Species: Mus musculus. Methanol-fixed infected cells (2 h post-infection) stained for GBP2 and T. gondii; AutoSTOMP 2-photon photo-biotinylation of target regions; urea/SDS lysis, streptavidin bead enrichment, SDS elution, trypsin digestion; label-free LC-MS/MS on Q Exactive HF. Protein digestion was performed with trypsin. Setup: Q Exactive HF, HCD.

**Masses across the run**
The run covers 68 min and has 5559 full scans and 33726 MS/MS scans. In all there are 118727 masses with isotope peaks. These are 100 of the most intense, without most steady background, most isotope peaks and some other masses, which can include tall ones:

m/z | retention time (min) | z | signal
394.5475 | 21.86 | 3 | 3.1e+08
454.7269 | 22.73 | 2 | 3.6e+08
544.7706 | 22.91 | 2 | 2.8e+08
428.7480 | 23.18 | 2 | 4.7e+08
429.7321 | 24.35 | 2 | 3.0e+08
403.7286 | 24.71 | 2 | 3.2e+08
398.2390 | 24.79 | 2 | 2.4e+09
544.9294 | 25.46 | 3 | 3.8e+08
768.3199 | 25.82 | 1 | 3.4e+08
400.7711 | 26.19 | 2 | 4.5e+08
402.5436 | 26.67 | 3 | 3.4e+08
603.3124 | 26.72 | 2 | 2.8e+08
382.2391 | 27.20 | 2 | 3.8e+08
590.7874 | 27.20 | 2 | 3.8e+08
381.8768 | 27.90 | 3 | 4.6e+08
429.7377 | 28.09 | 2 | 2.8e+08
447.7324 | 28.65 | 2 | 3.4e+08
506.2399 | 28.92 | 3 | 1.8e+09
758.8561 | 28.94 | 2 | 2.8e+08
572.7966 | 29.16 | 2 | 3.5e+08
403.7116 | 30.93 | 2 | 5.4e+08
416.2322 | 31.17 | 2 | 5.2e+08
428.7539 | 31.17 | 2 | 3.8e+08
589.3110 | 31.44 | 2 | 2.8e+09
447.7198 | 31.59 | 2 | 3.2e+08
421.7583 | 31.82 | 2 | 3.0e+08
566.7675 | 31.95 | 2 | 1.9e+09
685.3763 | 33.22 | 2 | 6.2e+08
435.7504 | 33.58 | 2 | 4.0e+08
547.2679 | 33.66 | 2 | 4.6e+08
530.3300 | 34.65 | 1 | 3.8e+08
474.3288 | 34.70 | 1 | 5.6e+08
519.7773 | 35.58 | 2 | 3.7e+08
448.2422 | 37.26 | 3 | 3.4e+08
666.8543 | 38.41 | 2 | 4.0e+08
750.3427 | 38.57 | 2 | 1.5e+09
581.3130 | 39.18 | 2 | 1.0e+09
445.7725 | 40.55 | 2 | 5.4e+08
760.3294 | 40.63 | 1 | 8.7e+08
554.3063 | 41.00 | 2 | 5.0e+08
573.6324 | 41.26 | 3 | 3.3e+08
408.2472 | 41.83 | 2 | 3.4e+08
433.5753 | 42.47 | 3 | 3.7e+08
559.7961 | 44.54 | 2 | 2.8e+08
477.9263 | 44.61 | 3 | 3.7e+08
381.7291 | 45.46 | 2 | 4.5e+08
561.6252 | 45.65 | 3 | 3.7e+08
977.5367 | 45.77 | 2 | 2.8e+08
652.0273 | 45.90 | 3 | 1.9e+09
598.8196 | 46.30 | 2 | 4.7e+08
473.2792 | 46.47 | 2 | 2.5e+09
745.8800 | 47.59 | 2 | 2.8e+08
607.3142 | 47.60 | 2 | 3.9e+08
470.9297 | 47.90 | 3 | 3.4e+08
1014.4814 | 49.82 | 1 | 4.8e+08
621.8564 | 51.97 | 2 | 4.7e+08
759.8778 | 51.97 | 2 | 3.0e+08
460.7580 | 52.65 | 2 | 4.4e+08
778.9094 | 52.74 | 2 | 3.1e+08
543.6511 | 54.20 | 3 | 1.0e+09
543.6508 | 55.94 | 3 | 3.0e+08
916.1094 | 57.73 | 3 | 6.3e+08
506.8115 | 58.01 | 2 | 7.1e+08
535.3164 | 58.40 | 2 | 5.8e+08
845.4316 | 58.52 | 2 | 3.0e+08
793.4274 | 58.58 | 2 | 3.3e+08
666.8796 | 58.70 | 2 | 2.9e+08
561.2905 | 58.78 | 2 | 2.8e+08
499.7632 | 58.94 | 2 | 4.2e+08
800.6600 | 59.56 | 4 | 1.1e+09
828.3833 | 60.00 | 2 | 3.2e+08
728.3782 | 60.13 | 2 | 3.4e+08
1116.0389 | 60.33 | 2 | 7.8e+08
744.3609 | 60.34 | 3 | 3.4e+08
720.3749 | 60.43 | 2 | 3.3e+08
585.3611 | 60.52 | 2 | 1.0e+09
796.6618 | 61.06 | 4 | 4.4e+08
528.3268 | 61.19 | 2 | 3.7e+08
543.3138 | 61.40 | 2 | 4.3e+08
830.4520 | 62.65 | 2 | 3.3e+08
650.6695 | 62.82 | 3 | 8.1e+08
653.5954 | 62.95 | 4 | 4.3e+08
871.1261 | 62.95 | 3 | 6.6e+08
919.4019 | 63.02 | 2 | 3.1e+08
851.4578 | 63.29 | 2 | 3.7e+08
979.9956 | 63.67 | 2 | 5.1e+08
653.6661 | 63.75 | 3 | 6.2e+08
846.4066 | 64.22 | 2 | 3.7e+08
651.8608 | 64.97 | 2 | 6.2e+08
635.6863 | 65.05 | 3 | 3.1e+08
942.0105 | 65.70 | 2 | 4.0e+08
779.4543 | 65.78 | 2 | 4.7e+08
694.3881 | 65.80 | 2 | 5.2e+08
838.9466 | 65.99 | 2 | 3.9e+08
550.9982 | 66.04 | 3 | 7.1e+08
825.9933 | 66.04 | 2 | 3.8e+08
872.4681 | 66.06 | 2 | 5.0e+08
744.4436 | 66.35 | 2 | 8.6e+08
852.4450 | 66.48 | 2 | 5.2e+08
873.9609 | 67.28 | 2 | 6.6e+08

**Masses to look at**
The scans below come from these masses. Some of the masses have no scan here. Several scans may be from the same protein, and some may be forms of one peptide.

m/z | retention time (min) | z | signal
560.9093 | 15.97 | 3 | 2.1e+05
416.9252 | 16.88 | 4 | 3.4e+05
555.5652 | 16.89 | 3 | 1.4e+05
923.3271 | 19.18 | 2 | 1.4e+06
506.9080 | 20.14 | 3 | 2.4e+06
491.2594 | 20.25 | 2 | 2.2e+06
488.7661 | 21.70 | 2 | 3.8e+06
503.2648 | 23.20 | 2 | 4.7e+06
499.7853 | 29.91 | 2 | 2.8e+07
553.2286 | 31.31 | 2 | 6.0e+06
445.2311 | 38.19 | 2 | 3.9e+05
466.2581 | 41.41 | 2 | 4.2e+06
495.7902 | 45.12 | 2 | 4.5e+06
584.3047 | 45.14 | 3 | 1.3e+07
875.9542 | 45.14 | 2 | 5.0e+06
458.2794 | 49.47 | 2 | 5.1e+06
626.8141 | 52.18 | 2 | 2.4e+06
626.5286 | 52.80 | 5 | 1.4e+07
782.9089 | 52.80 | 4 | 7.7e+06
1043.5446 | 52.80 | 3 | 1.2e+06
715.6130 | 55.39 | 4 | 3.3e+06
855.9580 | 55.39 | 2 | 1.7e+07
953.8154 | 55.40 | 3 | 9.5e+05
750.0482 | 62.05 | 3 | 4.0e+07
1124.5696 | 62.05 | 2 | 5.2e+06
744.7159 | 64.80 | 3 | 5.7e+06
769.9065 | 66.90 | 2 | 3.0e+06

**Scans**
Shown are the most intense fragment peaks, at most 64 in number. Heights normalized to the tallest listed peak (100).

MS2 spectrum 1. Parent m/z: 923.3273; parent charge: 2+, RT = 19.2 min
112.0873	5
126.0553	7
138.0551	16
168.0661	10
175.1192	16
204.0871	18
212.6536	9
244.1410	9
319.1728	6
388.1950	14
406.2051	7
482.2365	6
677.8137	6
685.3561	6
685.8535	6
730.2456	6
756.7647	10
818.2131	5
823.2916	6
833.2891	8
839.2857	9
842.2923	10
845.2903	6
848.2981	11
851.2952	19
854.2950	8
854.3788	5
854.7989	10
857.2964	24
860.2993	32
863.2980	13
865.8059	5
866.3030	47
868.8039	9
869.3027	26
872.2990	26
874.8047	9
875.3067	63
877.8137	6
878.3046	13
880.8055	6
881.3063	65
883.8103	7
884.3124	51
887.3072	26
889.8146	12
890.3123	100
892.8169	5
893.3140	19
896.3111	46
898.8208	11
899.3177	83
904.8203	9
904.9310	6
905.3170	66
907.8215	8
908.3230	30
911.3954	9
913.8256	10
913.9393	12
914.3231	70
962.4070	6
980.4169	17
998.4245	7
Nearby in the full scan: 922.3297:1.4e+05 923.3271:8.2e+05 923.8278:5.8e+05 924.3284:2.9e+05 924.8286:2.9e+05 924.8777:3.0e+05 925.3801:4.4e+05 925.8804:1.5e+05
Ranked matches: no confident match

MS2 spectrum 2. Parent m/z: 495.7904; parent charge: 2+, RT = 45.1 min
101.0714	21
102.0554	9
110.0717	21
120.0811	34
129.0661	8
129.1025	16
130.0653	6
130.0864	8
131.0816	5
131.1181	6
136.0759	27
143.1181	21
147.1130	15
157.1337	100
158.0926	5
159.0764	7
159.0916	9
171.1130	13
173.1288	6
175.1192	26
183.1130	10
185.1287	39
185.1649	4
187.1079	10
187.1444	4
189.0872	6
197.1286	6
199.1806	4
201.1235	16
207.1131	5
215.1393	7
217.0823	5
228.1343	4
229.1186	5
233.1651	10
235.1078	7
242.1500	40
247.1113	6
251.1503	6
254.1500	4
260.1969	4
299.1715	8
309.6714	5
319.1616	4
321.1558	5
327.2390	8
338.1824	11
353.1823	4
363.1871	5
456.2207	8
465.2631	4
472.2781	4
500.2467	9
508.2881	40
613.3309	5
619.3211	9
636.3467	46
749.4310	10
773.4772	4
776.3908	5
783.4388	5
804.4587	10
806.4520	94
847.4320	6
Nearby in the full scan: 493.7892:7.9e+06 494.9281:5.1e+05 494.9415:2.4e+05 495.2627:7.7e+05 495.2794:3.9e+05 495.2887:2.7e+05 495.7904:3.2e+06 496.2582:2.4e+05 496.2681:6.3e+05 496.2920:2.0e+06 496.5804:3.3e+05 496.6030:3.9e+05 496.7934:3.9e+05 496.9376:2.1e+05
Ranked matches:
- ALGLQGIYR - 0.99
Peak assignments: a2 157.1337, y7 806.4520, y5 636.3467, b3 242.1500, y4 508.2881, b2 185.1287, imm(Y) 136.0759, y1 175.1192, int LG-CO 143.1181, imm(Q) 101.0714, int LG 171.1130, y2 338.1824, y6 749.4310, y5-NH3 619.3211, int GLQ 299.1715, y2-NH3 321.1558, y1-NH3 158.0926

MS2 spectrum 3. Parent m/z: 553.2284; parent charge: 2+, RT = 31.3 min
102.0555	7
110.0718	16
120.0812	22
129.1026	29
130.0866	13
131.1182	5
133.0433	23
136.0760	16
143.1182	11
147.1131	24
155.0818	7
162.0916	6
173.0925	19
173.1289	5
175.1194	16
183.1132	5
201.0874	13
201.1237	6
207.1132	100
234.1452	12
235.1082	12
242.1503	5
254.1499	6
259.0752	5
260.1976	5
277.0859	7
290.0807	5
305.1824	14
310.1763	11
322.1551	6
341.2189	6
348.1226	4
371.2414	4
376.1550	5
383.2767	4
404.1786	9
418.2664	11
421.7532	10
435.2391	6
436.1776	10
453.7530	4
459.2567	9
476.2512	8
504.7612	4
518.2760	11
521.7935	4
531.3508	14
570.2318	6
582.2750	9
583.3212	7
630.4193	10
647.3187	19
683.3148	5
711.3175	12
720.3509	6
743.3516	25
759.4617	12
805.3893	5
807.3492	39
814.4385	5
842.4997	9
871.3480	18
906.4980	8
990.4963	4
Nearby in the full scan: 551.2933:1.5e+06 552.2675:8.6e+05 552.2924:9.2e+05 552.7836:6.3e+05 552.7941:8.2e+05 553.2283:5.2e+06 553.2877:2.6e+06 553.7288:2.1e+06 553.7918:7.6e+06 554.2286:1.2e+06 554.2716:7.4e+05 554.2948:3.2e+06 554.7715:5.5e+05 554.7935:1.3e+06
Ranked matches:
- SFC(+57.02)EM(+15.99)LM(+15.99)R - 0.99
Peak assignments: a2 207.1132, y6-CH4SO 807.3492, imm(C(cam)) 133.0433, imm(F) 120.0812, y5-CH4SO 647.3187, y6 871.3480, y1 175.1194, y5 711.3175, b2 235.1082, y4-CH4SO 518.2760, y6^2 436.1776, y4 582.2750, y6-CH4SO^2 404.1786, imm(E) 102.0555, y2 322.1551, y3 435.2391, y3-CH4SO 371.2414
Probably co-isolated: AEM(+15.99)EVLLASK, charge 2, m/z 553.79; its peaks: y1 147.1131, b2 201.0874, y2 234.1452, y3 305.1824, b3 348.1226, y4 418.2664, y5 531.3508, y6 630.4193, y7 759.4617, y8 906.4980

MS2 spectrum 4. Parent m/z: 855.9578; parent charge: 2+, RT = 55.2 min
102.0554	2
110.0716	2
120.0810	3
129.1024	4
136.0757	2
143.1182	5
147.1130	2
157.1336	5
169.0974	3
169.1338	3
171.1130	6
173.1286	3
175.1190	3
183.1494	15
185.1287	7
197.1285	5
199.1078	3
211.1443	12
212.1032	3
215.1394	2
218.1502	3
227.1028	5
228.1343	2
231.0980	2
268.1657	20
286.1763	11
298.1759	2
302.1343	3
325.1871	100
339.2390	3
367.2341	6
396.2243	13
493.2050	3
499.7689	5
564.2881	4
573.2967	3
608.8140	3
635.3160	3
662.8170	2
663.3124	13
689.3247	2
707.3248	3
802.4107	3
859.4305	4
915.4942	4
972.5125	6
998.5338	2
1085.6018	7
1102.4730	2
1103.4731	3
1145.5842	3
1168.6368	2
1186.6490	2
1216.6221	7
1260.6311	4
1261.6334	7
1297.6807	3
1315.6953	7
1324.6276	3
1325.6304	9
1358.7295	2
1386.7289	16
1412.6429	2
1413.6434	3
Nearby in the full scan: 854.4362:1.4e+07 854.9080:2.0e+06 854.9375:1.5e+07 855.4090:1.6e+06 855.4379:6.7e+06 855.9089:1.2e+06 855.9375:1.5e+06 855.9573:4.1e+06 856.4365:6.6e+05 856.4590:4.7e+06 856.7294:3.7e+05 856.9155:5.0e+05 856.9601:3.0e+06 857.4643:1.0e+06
Ranked matches: no reliable match

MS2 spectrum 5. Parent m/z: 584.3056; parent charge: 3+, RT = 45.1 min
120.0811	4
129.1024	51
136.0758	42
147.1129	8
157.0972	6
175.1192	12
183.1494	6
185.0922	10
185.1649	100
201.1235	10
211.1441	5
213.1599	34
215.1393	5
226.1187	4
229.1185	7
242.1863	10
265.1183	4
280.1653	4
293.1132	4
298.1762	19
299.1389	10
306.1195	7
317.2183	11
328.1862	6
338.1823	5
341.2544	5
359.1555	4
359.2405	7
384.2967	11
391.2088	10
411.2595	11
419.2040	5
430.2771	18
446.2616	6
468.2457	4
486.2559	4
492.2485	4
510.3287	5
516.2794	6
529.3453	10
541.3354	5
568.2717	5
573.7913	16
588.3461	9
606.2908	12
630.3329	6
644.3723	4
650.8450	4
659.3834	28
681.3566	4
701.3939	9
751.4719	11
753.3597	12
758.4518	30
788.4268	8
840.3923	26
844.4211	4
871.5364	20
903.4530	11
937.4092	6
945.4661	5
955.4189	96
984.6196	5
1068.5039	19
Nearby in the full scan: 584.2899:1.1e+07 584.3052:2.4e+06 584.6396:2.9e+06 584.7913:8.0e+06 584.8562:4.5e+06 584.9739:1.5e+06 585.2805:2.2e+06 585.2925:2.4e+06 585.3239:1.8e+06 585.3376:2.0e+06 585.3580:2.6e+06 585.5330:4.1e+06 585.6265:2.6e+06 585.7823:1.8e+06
Ranked matches:
- IKVC(+47.98)IDKDSGDVAALR - 0.90
Peak assignments: y4 430.2771, y11^2 573.7913, y1 175.1192, y9 903.4530, y5 529.3453, b2 242.1863, y7 701.3939, y8 788.4268, y3 359.2405, y12^2 630.3329, y10^2 516.2794, b3 341.2544, b8-H2O 945.4661, b4 492.2485, y6 644.3723

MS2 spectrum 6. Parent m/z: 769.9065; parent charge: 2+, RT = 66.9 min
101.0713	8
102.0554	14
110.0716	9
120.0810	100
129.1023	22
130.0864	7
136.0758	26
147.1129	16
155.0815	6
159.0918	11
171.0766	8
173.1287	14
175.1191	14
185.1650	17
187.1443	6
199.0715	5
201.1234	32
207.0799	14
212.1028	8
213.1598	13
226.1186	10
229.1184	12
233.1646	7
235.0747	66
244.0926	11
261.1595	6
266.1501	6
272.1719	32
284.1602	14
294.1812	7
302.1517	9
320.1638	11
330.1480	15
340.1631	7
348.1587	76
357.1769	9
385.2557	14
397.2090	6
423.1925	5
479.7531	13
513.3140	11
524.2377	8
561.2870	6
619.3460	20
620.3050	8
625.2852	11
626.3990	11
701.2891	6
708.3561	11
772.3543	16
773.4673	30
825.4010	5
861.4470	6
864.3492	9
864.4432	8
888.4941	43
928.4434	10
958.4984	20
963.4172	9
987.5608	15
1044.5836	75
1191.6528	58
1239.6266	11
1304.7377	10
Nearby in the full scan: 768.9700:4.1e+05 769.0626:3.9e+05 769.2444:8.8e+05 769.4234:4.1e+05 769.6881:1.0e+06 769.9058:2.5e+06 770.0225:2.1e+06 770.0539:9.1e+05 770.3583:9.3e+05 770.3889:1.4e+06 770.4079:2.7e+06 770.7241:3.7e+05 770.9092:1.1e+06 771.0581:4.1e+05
Ranked matches:
- M(+15.99)SLFGVDFLQLPR - 0.99
Peak assignments: imm(F) 120.0810, b3 348.1587, y9 1044.5836, b2 235.0747, y10 1191.6528, y7 888.4941, int SL 201.1234, y2 272.1719, y6 773.4673, y8 987.5608, b3-H2O 330.1480, y1 175.1191, b3-CH4SO 284.1602, y3 385.2557, int SL-CO 173.1287, a2 207.0799, a3 320.1638, y5 626.3990, y4 513.3140, y11 1304.7377, imm(Q) 101.0713, b2-CH4SO 171.0766, int LF-CO 233.1646, int LF 261.1595
Probably co-isolated: WGEAGAEYVVESTGVFTTM(+15.99)EK, charge 3, m/z 769.69; its peaks: y1 147.1129, y3 423.1925, y4 524.2377, y5 625.2852, b7 701.2891, y6 772.3543, b8 864.3492, y8 928.4434, b9 963.4172

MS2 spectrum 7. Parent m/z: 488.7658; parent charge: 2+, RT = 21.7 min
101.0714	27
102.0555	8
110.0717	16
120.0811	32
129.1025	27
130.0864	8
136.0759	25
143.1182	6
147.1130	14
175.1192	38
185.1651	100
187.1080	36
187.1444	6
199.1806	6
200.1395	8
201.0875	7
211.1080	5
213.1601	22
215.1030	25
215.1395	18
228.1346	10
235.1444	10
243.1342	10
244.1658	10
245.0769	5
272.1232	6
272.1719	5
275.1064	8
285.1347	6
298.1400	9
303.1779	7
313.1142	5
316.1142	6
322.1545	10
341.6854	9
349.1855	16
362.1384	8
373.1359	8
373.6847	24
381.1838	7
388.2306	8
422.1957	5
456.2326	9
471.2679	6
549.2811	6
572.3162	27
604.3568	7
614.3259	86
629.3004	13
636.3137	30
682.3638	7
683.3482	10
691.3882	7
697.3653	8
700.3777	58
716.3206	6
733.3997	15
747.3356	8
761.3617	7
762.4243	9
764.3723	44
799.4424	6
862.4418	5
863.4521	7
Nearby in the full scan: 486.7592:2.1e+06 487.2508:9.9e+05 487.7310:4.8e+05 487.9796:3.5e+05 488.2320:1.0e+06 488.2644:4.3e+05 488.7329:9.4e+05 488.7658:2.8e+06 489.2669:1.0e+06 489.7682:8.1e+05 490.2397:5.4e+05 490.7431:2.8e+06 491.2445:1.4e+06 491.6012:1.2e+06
Ranked matches:
- LVQSNLM(+15.99)R - 0.99
Peak assignments: a2 185.1651, y6-CH4SO 700.3777, y6 764.3723, y1 175.1192, y5 636.3137, imm(Q) 101.0714, y5-CH4SO 572.3162, y6-H2O^2 373.6847, b2 213.1601, y2 322.1545, y7-CH4SO 799.4424, y4 549.2811
Probably co-isolated: DVM(+15.99)PEVNR, charge 2, m/z 488.23; its peaks: b2 215.1030, b3 362.1384, y3 388.2306, y5 614.3259, y6 761.3617

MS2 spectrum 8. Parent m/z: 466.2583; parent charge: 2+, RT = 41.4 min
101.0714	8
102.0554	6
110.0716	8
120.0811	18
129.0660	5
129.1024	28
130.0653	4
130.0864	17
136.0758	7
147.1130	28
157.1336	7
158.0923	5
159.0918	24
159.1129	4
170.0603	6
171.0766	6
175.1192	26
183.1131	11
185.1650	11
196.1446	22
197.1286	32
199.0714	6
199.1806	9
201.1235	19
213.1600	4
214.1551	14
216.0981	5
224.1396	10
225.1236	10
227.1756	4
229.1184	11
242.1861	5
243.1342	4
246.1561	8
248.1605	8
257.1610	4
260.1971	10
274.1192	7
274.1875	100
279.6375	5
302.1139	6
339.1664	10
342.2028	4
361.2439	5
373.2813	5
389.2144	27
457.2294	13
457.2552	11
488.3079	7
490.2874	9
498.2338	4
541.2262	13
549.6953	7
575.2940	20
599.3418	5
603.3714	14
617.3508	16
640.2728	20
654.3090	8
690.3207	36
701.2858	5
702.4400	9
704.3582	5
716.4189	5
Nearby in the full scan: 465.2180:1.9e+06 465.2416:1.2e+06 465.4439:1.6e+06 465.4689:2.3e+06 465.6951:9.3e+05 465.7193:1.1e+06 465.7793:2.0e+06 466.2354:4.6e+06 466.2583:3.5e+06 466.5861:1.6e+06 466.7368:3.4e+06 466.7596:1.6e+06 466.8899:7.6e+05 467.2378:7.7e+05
Ranked matches:
- QSVEDILK - 0.99
Peak assignments: y1-H2O 129.1024, y1 147.1130, y1-NH3 130.0864, y5 617.3508, b5-H2O 541.2262, precursor-H2O^2 457.2552, y2 260.1971, a1 101.0714, b6-H2O 654.3090, y4 488.3079, imm(E) 102.0554, b2-NH3 199.0714, y5-H2O 599.3418, y3 373.2813, b2 216.0981, y2-H2O 242.1861, y6 716.4189

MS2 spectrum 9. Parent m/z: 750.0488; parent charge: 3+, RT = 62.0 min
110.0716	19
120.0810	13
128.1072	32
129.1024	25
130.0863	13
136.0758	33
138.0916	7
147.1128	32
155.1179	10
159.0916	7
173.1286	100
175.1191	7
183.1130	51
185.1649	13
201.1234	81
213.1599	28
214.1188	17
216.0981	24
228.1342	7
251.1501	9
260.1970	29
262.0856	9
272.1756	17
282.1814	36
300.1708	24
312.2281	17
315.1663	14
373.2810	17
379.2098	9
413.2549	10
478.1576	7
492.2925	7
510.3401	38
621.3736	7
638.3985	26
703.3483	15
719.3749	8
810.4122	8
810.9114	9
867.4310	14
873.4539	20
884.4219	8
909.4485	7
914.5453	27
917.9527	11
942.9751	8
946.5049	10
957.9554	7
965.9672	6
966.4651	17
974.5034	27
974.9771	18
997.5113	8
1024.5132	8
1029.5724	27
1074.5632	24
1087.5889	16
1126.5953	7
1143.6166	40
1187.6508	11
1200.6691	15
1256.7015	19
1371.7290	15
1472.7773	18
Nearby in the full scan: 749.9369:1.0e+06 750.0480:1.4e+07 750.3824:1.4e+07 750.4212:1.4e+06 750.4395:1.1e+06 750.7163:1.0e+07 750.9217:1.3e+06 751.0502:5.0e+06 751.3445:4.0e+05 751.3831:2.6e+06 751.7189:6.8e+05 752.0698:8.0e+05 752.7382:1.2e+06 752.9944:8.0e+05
Ranked matches:
- VTVNTNM(+15.99)TDLNDYLQHILK - 0.99
Peak assignments: a2 173.1286, b2 201.1234, b2-H2O 183.1130, y9 1143.6166, y4 510.3401, b3-H2O 282.1814, imm(Y) 136.0758, y1 147.1128, y2 260.1970, y7 914.5453, y8 1029.5724, y5 638.3985, y1-H2O 129.1024, int NT 216.0981, imm(H) 110.0716, y10 1256.7015, y12 1472.7773, y16^2 974.9771, y16-NH3^2 966.4651, y3 373.2810, int VN 214.1188, y11 1371.7290, y14^2 867.4310, int TVN 315.1663, y1-NH3 130.0863, y15^2 917.9527, int HI 251.1501, int NM(+15.99) 262.0856, y13^2 13C 810.9114, int LQH 379.2098, y16-CH4SO^2 942.9751, y17^2 1024.5132, y13^2 810.4122, y15-NH3^2 909.4485, y5-NH3 621.3736, int LQHI 492.2925, int LN 228.1342, int NM(+15.99)TD 478.1576, y9-NH3 1126.5953, y16-H2O^2 965.9672
Probably co-isolated: WLLLTGISAQQNR, charge 2, m/z 750.42; its peaks: y1 175.1191, b2 300.1708, b3 413.2549, y6 703.3483, y8 873.4539, y9 974.5034, y10 1087.5889, y11 1200.6691

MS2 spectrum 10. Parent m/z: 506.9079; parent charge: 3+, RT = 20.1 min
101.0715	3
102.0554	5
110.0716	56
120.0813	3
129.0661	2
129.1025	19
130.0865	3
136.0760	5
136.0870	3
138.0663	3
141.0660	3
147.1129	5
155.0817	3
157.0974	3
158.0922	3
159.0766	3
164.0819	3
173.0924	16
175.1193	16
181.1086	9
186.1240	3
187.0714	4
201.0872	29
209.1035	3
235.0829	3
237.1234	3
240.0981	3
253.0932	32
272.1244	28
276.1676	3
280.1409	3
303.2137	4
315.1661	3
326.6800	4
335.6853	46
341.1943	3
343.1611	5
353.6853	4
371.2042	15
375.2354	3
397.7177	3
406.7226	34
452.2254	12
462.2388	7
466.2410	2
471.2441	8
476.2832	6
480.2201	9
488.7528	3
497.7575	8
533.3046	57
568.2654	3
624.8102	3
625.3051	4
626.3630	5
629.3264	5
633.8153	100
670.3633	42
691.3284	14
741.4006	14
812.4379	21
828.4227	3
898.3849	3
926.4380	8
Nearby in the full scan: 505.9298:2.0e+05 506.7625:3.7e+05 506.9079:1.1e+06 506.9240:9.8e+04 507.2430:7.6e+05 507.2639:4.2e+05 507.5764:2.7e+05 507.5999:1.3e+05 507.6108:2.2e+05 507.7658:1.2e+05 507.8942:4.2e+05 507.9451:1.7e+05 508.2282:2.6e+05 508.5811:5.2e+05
Ranked matches:
- HDPSRPYAEQYR - 0.90
Peak assignments: y10^2 633.8153, imm(H) 110.0716, b2 253.0932, y1 175.1193, y11^2 691.3284, y7 926.4380, imm(E) 102.0554, imm(Y) 136.0760, y10-NH3^2 625.3051, int PSR 341.1943, b2-H2O 235.0829, y10-H2O^2 624.8102, imm(Q) 101.0715, y1-NH3 158.0922, y3 466.2410

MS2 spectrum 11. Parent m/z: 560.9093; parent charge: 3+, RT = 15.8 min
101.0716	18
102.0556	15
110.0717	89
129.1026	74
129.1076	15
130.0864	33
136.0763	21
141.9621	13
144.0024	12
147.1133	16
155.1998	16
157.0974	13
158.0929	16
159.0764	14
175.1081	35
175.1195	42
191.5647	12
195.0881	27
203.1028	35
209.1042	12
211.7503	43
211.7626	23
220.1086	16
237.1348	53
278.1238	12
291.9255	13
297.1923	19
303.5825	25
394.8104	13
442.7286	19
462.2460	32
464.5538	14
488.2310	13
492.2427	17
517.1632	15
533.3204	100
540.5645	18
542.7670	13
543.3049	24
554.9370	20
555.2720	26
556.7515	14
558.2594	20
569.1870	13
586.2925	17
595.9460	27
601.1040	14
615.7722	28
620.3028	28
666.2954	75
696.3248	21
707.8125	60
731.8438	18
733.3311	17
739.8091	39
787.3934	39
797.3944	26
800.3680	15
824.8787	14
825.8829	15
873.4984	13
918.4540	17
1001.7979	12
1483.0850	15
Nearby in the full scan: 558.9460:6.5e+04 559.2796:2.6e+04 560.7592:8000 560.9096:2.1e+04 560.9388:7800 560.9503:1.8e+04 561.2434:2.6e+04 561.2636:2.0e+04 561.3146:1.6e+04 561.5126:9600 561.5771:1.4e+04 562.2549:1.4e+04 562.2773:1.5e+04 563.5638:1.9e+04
Ranked matches:
- TTM(+15.99)TDEDREPENAR - 0.90
Peak assignments: y11^2 666.2954, y12-CH4SO^2 707.8125, y1 175.1195, y12^2 739.8091, a2 175.1081, b2 203.1028, y10^2 615.7722, y9^2 558.2594, y5 586.2925, y1-NH3 158.0929, imm(E) 102.0556

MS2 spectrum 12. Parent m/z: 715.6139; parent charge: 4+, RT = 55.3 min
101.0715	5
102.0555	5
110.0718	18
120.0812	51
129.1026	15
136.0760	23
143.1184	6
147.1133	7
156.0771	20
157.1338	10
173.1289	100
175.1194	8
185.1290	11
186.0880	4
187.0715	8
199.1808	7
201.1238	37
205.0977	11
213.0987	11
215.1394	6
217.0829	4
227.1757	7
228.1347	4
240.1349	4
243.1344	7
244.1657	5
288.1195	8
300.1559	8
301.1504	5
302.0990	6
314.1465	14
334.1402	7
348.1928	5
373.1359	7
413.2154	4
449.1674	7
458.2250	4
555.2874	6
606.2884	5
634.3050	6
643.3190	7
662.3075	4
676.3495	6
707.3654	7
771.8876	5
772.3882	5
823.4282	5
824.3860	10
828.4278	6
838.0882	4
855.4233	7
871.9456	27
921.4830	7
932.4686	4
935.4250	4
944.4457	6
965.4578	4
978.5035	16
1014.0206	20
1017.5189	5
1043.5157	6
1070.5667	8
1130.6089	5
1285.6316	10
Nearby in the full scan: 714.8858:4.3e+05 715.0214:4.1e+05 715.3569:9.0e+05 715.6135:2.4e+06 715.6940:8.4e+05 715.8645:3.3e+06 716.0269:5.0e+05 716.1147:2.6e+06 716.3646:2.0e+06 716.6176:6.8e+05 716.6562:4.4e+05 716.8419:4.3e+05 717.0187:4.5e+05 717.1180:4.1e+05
Ranked matches:
- SIFGEDALANVSIEKPVHQGPDAAVTGH - 0.99
Peak assignments: a2 173.1289, imm(F) 120.0812, b2 201.1238, y17^2 871.9456, y20^2 1014.0206, y1 156.0771, imm(H) 110.0718, y19^2 978.5035, y3 314.1465, int FG 205.0977, y2 213.0987, int AL 185.1290, y13 1285.6316, y9 824.3860, int AL-CO 157.1338, int GE 187.0715, y21^2 1070.5667, int DAL 300.1559, int FGE 334.1402, int FGED 449.1674, y13^2 643.3190, int GEDA 373.1359, y14^2 707.3654, int IE 243.1344, y18^2 921.4830, y6 555.2874, y16^2 828.4278, int GED 302.0990, int IE-CO 215.1394, y20^3 676.3495, y15^2 13C 772.3882, imm(Q) 101.0715, int NVS 301.1504, y15^2 771.8876, b3 348.1928, imm(E) 102.0555, y4 413.2154, y25^3 838.0882, int AN 186.0880, y10-NH3 935.4250

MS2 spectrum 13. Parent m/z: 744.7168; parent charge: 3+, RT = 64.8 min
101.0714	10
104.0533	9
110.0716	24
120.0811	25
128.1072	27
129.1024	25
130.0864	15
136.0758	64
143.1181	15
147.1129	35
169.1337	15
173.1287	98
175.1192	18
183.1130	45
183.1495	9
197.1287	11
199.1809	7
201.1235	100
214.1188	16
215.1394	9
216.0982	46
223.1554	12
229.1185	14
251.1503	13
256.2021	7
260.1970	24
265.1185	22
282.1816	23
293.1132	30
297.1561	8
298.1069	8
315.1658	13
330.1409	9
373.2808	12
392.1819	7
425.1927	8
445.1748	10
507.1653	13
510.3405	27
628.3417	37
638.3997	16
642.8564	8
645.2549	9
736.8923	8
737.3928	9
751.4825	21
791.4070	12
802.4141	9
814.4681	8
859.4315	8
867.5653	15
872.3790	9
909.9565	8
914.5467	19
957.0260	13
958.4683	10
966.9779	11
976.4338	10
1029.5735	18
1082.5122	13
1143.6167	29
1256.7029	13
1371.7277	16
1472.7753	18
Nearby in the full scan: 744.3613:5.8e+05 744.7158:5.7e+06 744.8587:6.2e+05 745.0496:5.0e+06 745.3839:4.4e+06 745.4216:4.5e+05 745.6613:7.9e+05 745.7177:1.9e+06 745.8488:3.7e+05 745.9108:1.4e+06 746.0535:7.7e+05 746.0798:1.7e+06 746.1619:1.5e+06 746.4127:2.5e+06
Relative to scan 9, the neutral mass is about 16.00 Da lighter. Recurring here: scan 9's y4, y5, y7, y8, y9, y10, y11 and y12. Shifted by that mass, divided by the ion's charge: that scan's y13^2 to 802.4141, y14^2 to 859.4315, y15^2 to 909.9565, y16^2 to 966.9779.
Ranked matches:
- VTVNTNMTDLNDYLQHILK - 0.99
Peak assignments: b2 201.1235, a2 173.1287, imm(Y) 136.0758, int NT 216.0982, b2-H2O 183.1130, y1 147.1129, y9 1143.6167, y4 510.3405, y1-H2O 129.1024, imm(H) 110.0716, y2 260.1970, b3-H2O 282.1816, y6 751.4825, y7 914.5467, y12 1472.7753, y8 1029.5735, y5 638.3997, y11 1371.7277, int VN 214.1188, y1-NH3 130.0864, int DL 229.1185, y10 1256.7029, int HI 251.1503, int TVN 315.1658, y3 373.2808, int HI-CO 223.1554, y16^2 966.9779, y16-NH3^2 958.4683, b9 976.4338, imm(Q) 101.0714, y13^2 802.4141, y12^2 13C 737.3928, imm(M) 104.0533, int NTN 330.1409, y14^2 859.4315, y15^2 909.9565, y12^2 736.8923, int TVN-H2O 297.1561, int DYL 392.1819

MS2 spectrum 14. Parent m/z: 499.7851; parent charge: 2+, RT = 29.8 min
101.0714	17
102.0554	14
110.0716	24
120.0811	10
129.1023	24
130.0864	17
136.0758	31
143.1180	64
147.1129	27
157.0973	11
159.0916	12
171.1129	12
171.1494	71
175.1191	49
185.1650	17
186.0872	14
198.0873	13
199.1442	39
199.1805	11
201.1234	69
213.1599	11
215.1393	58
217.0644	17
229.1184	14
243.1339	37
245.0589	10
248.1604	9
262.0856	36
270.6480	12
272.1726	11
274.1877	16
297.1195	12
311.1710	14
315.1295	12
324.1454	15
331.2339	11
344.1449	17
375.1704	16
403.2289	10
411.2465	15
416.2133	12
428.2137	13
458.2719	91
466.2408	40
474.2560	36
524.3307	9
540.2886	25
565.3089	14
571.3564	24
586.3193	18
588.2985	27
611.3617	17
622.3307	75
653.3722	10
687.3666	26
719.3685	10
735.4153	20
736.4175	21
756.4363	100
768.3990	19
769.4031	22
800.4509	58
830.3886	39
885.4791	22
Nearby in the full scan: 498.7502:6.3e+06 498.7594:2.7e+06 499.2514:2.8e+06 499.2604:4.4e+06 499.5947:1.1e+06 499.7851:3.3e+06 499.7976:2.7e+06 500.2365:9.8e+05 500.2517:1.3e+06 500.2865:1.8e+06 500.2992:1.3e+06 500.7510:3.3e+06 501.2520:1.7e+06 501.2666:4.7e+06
Ranked matches:
- LEGQIPVSR - 0.99
Peak assignments: y7 756.4363, y4 458.2719, a2 215.1393, y1 175.1191, b2 243.1339, y5 571.3564, y8 885.4791, imm(Q) 101.0714, imm(E) 102.0554, b4 428.2137, int EGQ 315.1295, int EGQ-H2O 297.1195
Probably co-isolated: VVIVNPETK, charge 2, m/z 499.80; its peaks: y1 147.1129, b2 199.1442, y2 248.1604, y4 474.2560, y5 588.2985, y6 687.3666, y7 800.4509

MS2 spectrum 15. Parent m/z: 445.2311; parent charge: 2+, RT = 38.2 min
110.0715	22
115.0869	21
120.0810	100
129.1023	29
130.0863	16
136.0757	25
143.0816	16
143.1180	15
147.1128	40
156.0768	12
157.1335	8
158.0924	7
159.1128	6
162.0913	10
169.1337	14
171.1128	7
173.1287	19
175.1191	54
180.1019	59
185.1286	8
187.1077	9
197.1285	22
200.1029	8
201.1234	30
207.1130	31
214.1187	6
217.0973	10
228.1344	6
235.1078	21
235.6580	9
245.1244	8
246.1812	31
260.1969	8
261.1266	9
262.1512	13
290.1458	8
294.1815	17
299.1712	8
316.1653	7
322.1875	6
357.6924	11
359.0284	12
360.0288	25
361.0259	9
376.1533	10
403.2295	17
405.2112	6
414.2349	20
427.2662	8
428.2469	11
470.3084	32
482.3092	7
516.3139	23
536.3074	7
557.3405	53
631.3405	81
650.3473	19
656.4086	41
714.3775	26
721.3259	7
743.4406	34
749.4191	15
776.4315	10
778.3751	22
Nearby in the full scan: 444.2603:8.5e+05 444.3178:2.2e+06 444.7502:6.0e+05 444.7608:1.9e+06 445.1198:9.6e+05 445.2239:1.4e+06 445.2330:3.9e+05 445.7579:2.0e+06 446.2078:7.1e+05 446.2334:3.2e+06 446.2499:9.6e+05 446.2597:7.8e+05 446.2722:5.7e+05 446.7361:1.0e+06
Ranked matches:
- NVC(+57.02)LDIR - 0.65
Peak assignments: y1 175.1191, y4 516.3139, y3 403.2295, y1-NH3 158.0924, b2 214.1187
Probably co-isolated: FSVSPVVR, charge 2, m/z 445.76; its peaks: b2 235.1078, y4 470.3084, y5 557.3405, y6 656.4086, y7 743.4406

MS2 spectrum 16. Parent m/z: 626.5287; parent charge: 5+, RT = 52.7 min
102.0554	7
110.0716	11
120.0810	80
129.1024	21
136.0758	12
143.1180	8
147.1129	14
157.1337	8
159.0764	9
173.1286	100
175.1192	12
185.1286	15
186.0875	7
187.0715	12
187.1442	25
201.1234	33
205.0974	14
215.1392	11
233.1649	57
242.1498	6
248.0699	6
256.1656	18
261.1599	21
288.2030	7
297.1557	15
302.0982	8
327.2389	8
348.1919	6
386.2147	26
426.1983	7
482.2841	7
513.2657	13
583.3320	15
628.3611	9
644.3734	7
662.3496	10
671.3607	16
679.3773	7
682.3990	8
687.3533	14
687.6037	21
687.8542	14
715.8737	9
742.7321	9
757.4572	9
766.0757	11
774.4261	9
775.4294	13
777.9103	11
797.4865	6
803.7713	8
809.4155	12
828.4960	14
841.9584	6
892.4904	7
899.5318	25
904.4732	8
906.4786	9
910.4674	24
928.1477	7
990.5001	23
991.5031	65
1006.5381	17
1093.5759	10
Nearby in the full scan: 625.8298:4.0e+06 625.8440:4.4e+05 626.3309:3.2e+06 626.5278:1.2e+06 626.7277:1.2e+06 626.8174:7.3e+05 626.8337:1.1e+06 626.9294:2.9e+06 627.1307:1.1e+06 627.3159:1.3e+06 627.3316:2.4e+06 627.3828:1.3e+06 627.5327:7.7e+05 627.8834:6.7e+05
Compared with scan 12, this peptide measures about 269.18 Da heavier. Recurring here: that scan's b2 and b3. Shifted by that mass, divided by the ion's charge: scan 12's y2 to 482.2841 (y4 here), y3 to 583.3320 (y5 here), y4 to 682.3990 (y6 here), y9 to 1093.5759 (y11 here), y13^2 to 777.9103 (y15^2 here).
Ranked matches:
- SIFGEDALANVSIEKPVHQGPDAAVTGHIR - 0.90
Peak assignments: a2 173.1286, imm(F) 120.0810, b2 201.1234, y19^2 1006.5381, y19^3 671.3607, y5 583.3320, y1 175.1192, y15^2 777.9103, y22^3 766.0757, imm(H) 110.0716, y11 1093.5759, y17^2 906.4786, y23^3 803.7713, y6 682.3990, int GED 302.0982, y2 288.2030, imm(E) 102.0554, y4 482.2841, b3 348.1919, y16^2 841.9584, int AAV 242.1498
Probably co-isolated: LAAVAAINAAIQK, charge 2, m/z 627.38; its peaks: y1 147.1129, b2 185.1286, b3 256.1656, y6 644.3734, y7 757.4572, y8 828.4960, y9 899.5318

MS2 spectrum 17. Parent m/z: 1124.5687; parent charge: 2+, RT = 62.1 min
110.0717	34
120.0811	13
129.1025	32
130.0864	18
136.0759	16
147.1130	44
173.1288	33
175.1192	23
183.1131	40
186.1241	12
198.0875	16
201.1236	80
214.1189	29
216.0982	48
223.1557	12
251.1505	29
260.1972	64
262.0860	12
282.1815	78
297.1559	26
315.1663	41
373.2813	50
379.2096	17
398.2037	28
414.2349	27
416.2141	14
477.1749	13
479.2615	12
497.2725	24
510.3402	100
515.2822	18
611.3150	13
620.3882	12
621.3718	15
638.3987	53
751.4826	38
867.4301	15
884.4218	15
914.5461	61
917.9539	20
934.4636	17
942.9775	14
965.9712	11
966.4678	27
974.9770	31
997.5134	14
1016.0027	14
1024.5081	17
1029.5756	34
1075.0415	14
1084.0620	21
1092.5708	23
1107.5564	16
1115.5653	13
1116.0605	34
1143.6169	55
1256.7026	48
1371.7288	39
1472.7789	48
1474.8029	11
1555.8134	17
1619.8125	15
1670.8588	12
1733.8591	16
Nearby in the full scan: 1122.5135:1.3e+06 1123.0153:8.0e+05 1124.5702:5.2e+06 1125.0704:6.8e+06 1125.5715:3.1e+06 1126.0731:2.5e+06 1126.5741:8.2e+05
Same neutral mass as scan 9, at another charge and at about the same time. The peaks in common include scan 9's y9, y10, y11, y12, y14^2, y15^2, y16^2 and y17^2.
Ranked matches:
- VTVNTNM(+15.99)TDLNDYLQHILK - 0.99
Peak assignments: y4 510.3402, b2 201.1236, b3-H2O 282.1815, y2 260.1972, y7 914.5461, y9 1143.6169, y5 638.3987, y3 373.2813, y10 1256.7026, int NT 216.0982, y12 1472.7789, y1 147.1130, int TVN 315.1663, b2-H2O 183.1131, y11 1371.7288, y6 751.4826, precursor-NH3^2 1116.0605, imm(H) 110.0717, y8 1029.5756, a2 173.1288, y1-H2O 129.1025, y16^2 974.9770, int HI 251.1505, int VN 214.1189, b4 414.2349, y16-NH3^2 966.4678, int TVN-H2O 297.1559, b5-H2O 497.2725, precursor-CH4SO^2 1092.5708, y15^2 917.9539, b5 515.2822, y1-NH3 130.0864, y17^2 1024.5081, y13-CH4SO 1555.8134, int LQH 379.2096, imm(Y) 136.0759, int NT-H2O 198.0875, y14 1733.8591, y5-NH3 621.3718, y13 1619.8125, y14^2 867.4301, y17-NH3^2 1016.0027, int TVNT 416.2141, y16-CH4SO^2 942.9775, y18^2 1075.0415, precursor-H2O^2 1115.5653, b6-H2O 611.3150, int NTNM(+15.99) 477.1749, int HI-CO 223.1557, int NM(+15.99) 262.0860, int VN-CO 186.1241, y16-H2O^2 965.9712

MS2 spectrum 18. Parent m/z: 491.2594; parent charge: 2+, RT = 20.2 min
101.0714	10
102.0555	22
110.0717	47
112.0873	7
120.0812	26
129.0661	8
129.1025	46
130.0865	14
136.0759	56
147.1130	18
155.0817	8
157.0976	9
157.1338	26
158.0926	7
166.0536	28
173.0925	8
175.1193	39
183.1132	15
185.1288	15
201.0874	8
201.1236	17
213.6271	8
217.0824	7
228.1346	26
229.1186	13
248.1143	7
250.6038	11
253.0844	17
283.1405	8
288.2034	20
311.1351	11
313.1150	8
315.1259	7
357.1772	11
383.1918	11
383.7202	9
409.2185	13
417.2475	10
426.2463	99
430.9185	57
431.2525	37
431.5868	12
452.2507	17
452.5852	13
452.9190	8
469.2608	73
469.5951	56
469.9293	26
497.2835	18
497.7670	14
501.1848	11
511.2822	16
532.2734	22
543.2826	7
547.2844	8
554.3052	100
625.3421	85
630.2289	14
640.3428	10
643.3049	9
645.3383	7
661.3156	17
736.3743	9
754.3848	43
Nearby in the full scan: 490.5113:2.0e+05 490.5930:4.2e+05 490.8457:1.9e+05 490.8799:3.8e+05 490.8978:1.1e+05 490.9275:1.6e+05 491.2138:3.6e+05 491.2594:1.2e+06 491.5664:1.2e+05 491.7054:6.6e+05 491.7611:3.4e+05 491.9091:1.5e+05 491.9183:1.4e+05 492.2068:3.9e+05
Ranked matches:
- AGVEAGAPPGR - 0.99
Peak assignments: y6 554.3052, y4 426.2463, y7 625.3421, y8 754.3848, y1 175.1193, b3 228.1346, imm(E) 102.0555, y5 497.2835, y4-NH3 409.2185, b4 357.1772, a2 101.0714, y8-H2O 736.3743, b2 129.0661, y1-NH3 158.0926, imm(R-NH3) 112.0873

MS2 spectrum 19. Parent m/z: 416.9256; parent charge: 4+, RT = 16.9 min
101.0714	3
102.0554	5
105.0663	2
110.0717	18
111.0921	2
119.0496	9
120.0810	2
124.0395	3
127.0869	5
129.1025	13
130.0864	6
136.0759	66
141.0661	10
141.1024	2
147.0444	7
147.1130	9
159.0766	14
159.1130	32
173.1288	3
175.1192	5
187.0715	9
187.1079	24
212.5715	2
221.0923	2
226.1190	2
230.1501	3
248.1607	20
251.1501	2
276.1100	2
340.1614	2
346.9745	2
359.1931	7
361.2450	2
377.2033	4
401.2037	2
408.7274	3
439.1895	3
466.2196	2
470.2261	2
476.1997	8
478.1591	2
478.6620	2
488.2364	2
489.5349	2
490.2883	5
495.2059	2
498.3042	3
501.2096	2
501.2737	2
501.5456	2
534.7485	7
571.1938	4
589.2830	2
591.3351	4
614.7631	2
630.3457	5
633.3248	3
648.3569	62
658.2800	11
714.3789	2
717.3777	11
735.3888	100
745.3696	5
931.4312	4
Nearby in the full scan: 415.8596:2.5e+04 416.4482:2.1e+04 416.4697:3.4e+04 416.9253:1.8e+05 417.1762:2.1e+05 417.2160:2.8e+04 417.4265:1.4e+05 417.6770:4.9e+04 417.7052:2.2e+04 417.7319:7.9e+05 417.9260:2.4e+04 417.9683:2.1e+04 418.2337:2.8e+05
Ranked matches:
- YGESC(+57.02)HGC(+57.02)SEHITK - 0.99
Peak assignments: imm(Y) 136.0759, y2 248.1607, imm(H) 110.0717, y1-H2O 129.1025, y11^2 658.2800, y1 147.1130, y9^2 534.7485, y1-NH3 130.0864, imm(E) 102.0554, y8 931.4312, y2-H2O 230.1501, y4 498.3042, y11^3 439.1895, y13^3 13C 501.5456, y3 361.2450, y8^2 466.2196, y13^3 501.2096, b2 221.0923, y10^2 614.7631, y6 714.3789
Probably co-isolated: VSGTLETK, charge 2, m/z 417.73; its peaks: b2 187.1079, y3 377.2033, y4 490.2883, y5 591.3351, y6 648.3569, y7 735.3888

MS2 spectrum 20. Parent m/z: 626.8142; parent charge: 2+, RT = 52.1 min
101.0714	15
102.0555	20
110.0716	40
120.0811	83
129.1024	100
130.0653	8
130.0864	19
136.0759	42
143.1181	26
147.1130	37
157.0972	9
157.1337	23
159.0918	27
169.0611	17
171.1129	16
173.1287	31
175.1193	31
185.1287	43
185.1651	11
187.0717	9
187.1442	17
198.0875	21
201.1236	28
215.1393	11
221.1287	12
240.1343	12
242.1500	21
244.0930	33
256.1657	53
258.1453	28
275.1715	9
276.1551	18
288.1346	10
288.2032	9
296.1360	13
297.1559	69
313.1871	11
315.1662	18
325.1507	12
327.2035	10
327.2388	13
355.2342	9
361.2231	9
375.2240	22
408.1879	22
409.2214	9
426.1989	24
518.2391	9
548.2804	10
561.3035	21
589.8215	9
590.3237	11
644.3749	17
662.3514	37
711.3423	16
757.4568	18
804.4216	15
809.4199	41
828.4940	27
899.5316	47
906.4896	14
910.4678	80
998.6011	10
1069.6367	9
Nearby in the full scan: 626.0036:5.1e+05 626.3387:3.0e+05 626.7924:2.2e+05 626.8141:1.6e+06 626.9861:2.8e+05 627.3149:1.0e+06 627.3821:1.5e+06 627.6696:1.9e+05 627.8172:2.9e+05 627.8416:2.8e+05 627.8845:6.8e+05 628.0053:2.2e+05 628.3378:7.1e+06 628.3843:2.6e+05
Ranked matches:
- EGGVTFTWVEK - 0.99
Peak assignments: y1-H2O 129.1024, imm(F) 120.0811, y7 910.4678, y6 809.4199, y5 662.3514, y1 147.1130, b3 244.0930, y2-H2O 258.1453, imm(W) 159.0918, b5-H2O 426.1989, y3 375.2240, y4 561.3035, a1 102.0555, y1-NH3 130.0864, y2 276.1551, int GGVT 315.1662, b2-H2O 169.0611, b4-H2O 325.1507, b2 187.0717
Probably co-isolated: LAAVAAINAAIQK, charge 2, m/z 627.38; its peaks: b2 185.1287, b3 256.1657, y2 275.1715, b4 355.2342, y6 644.3749, y7 757.4568, y8 828.4940, y9 899.5316, y10 998.6011, y11 1069.6367

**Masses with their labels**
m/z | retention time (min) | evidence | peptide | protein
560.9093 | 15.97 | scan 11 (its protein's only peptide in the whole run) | TTM(+15.99)TDEDREPENAR | Arid3a (rests on one peptide)
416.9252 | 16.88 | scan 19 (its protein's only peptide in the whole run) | YGESC(+57.02)HGC(+57.02)SEHITK | Limk1 (rests on one peptide)
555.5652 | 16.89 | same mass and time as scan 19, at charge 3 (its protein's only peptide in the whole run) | YGESC(+57.02)HGC(+57.02)SEHITK | Limk1 (rests on one peptide)
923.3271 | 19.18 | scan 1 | unknown | -
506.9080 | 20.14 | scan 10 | HDPSRPYAEQYR | Tbc1d8
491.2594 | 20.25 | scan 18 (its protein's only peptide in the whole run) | AGVEAGAPPGR | Slc30a1 (rests on one peptide)
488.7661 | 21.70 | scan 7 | LVQSNLM(+15.99)R | Cog4
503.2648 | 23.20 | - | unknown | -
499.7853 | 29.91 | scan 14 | LEGQIPVSR | H2-DMa
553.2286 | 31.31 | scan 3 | SFC(+57.02)EM(+15.99)LM(+15.99)R | H2-DMa
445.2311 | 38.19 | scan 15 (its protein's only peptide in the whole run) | NVC(+57.02)LDIR (uncertain) | Vmn2r90, if the peptide is right (rests on one peptide)
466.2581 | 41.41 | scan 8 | QSVEDILK | Pgm1
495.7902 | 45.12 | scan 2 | ALGLQGIYR | Gmip
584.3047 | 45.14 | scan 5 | IKVC(+47.98)IDKDSGDVAALR | Stat3
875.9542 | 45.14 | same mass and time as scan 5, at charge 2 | IKVC(+47.98)IDKDSGDVAALR | Stat3
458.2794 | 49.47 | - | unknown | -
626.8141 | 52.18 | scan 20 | EGGVTFTWVEK | Stat3
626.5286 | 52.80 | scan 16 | SIFGEDALANVSIEKPVHQGPDAAVTGHIR | Copb1
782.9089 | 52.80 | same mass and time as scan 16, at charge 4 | SIFGEDALANVSIEKPVHQGPDAAVTGHIR | Copb1
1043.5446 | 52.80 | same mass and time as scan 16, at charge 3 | SIFGEDALANVSIEKPVHQGPDAAVTGHIR | Copb1
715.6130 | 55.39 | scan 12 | SIFGEDALANVSIEKPVHQGPDAAVTGH | Copb1
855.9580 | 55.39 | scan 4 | unknown | -
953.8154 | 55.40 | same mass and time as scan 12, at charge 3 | SIFGEDALANVSIEKPVHQGPDAAVTGH | Copb1
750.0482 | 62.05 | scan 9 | VTVNTNM(+15.99)TDLNDYLQHILK | Copb1
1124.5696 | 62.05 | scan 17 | VTVNTNM(+15.99)TDLNDYLQHILK | Copb1
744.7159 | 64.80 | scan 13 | VTVNTNMTDLNDYLQHILK | Copb1
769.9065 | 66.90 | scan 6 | M(+15.99)SLFGVDFLQLPR | Gmip

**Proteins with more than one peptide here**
- Scans 2 and 6: 2 peptides of GEM-interacting protein (Gmip, Q6PGG2). These scans cover residues 545-557 and 578-586 of its 971 residues.
- Scans 3 and 14: 2 peptides of H2-M alpha (H2-DMa, Q31621). These scans cover residues 103-110 and 116-124 of its 261 residues.
- Scans 5 and 20: 2 peptides of Signal transducer and activator of transcription 3 (Stat3, P42227). These scans cover residues 364-379 and 616-626 of its 770 residues.
- Scans 9, 12, 13, 16 and 17: 3 peptides of Coatomer subunit beta (Copb1, Q9JIF7). These scans cover residues 853-871 and 899-928 of its 953 residues.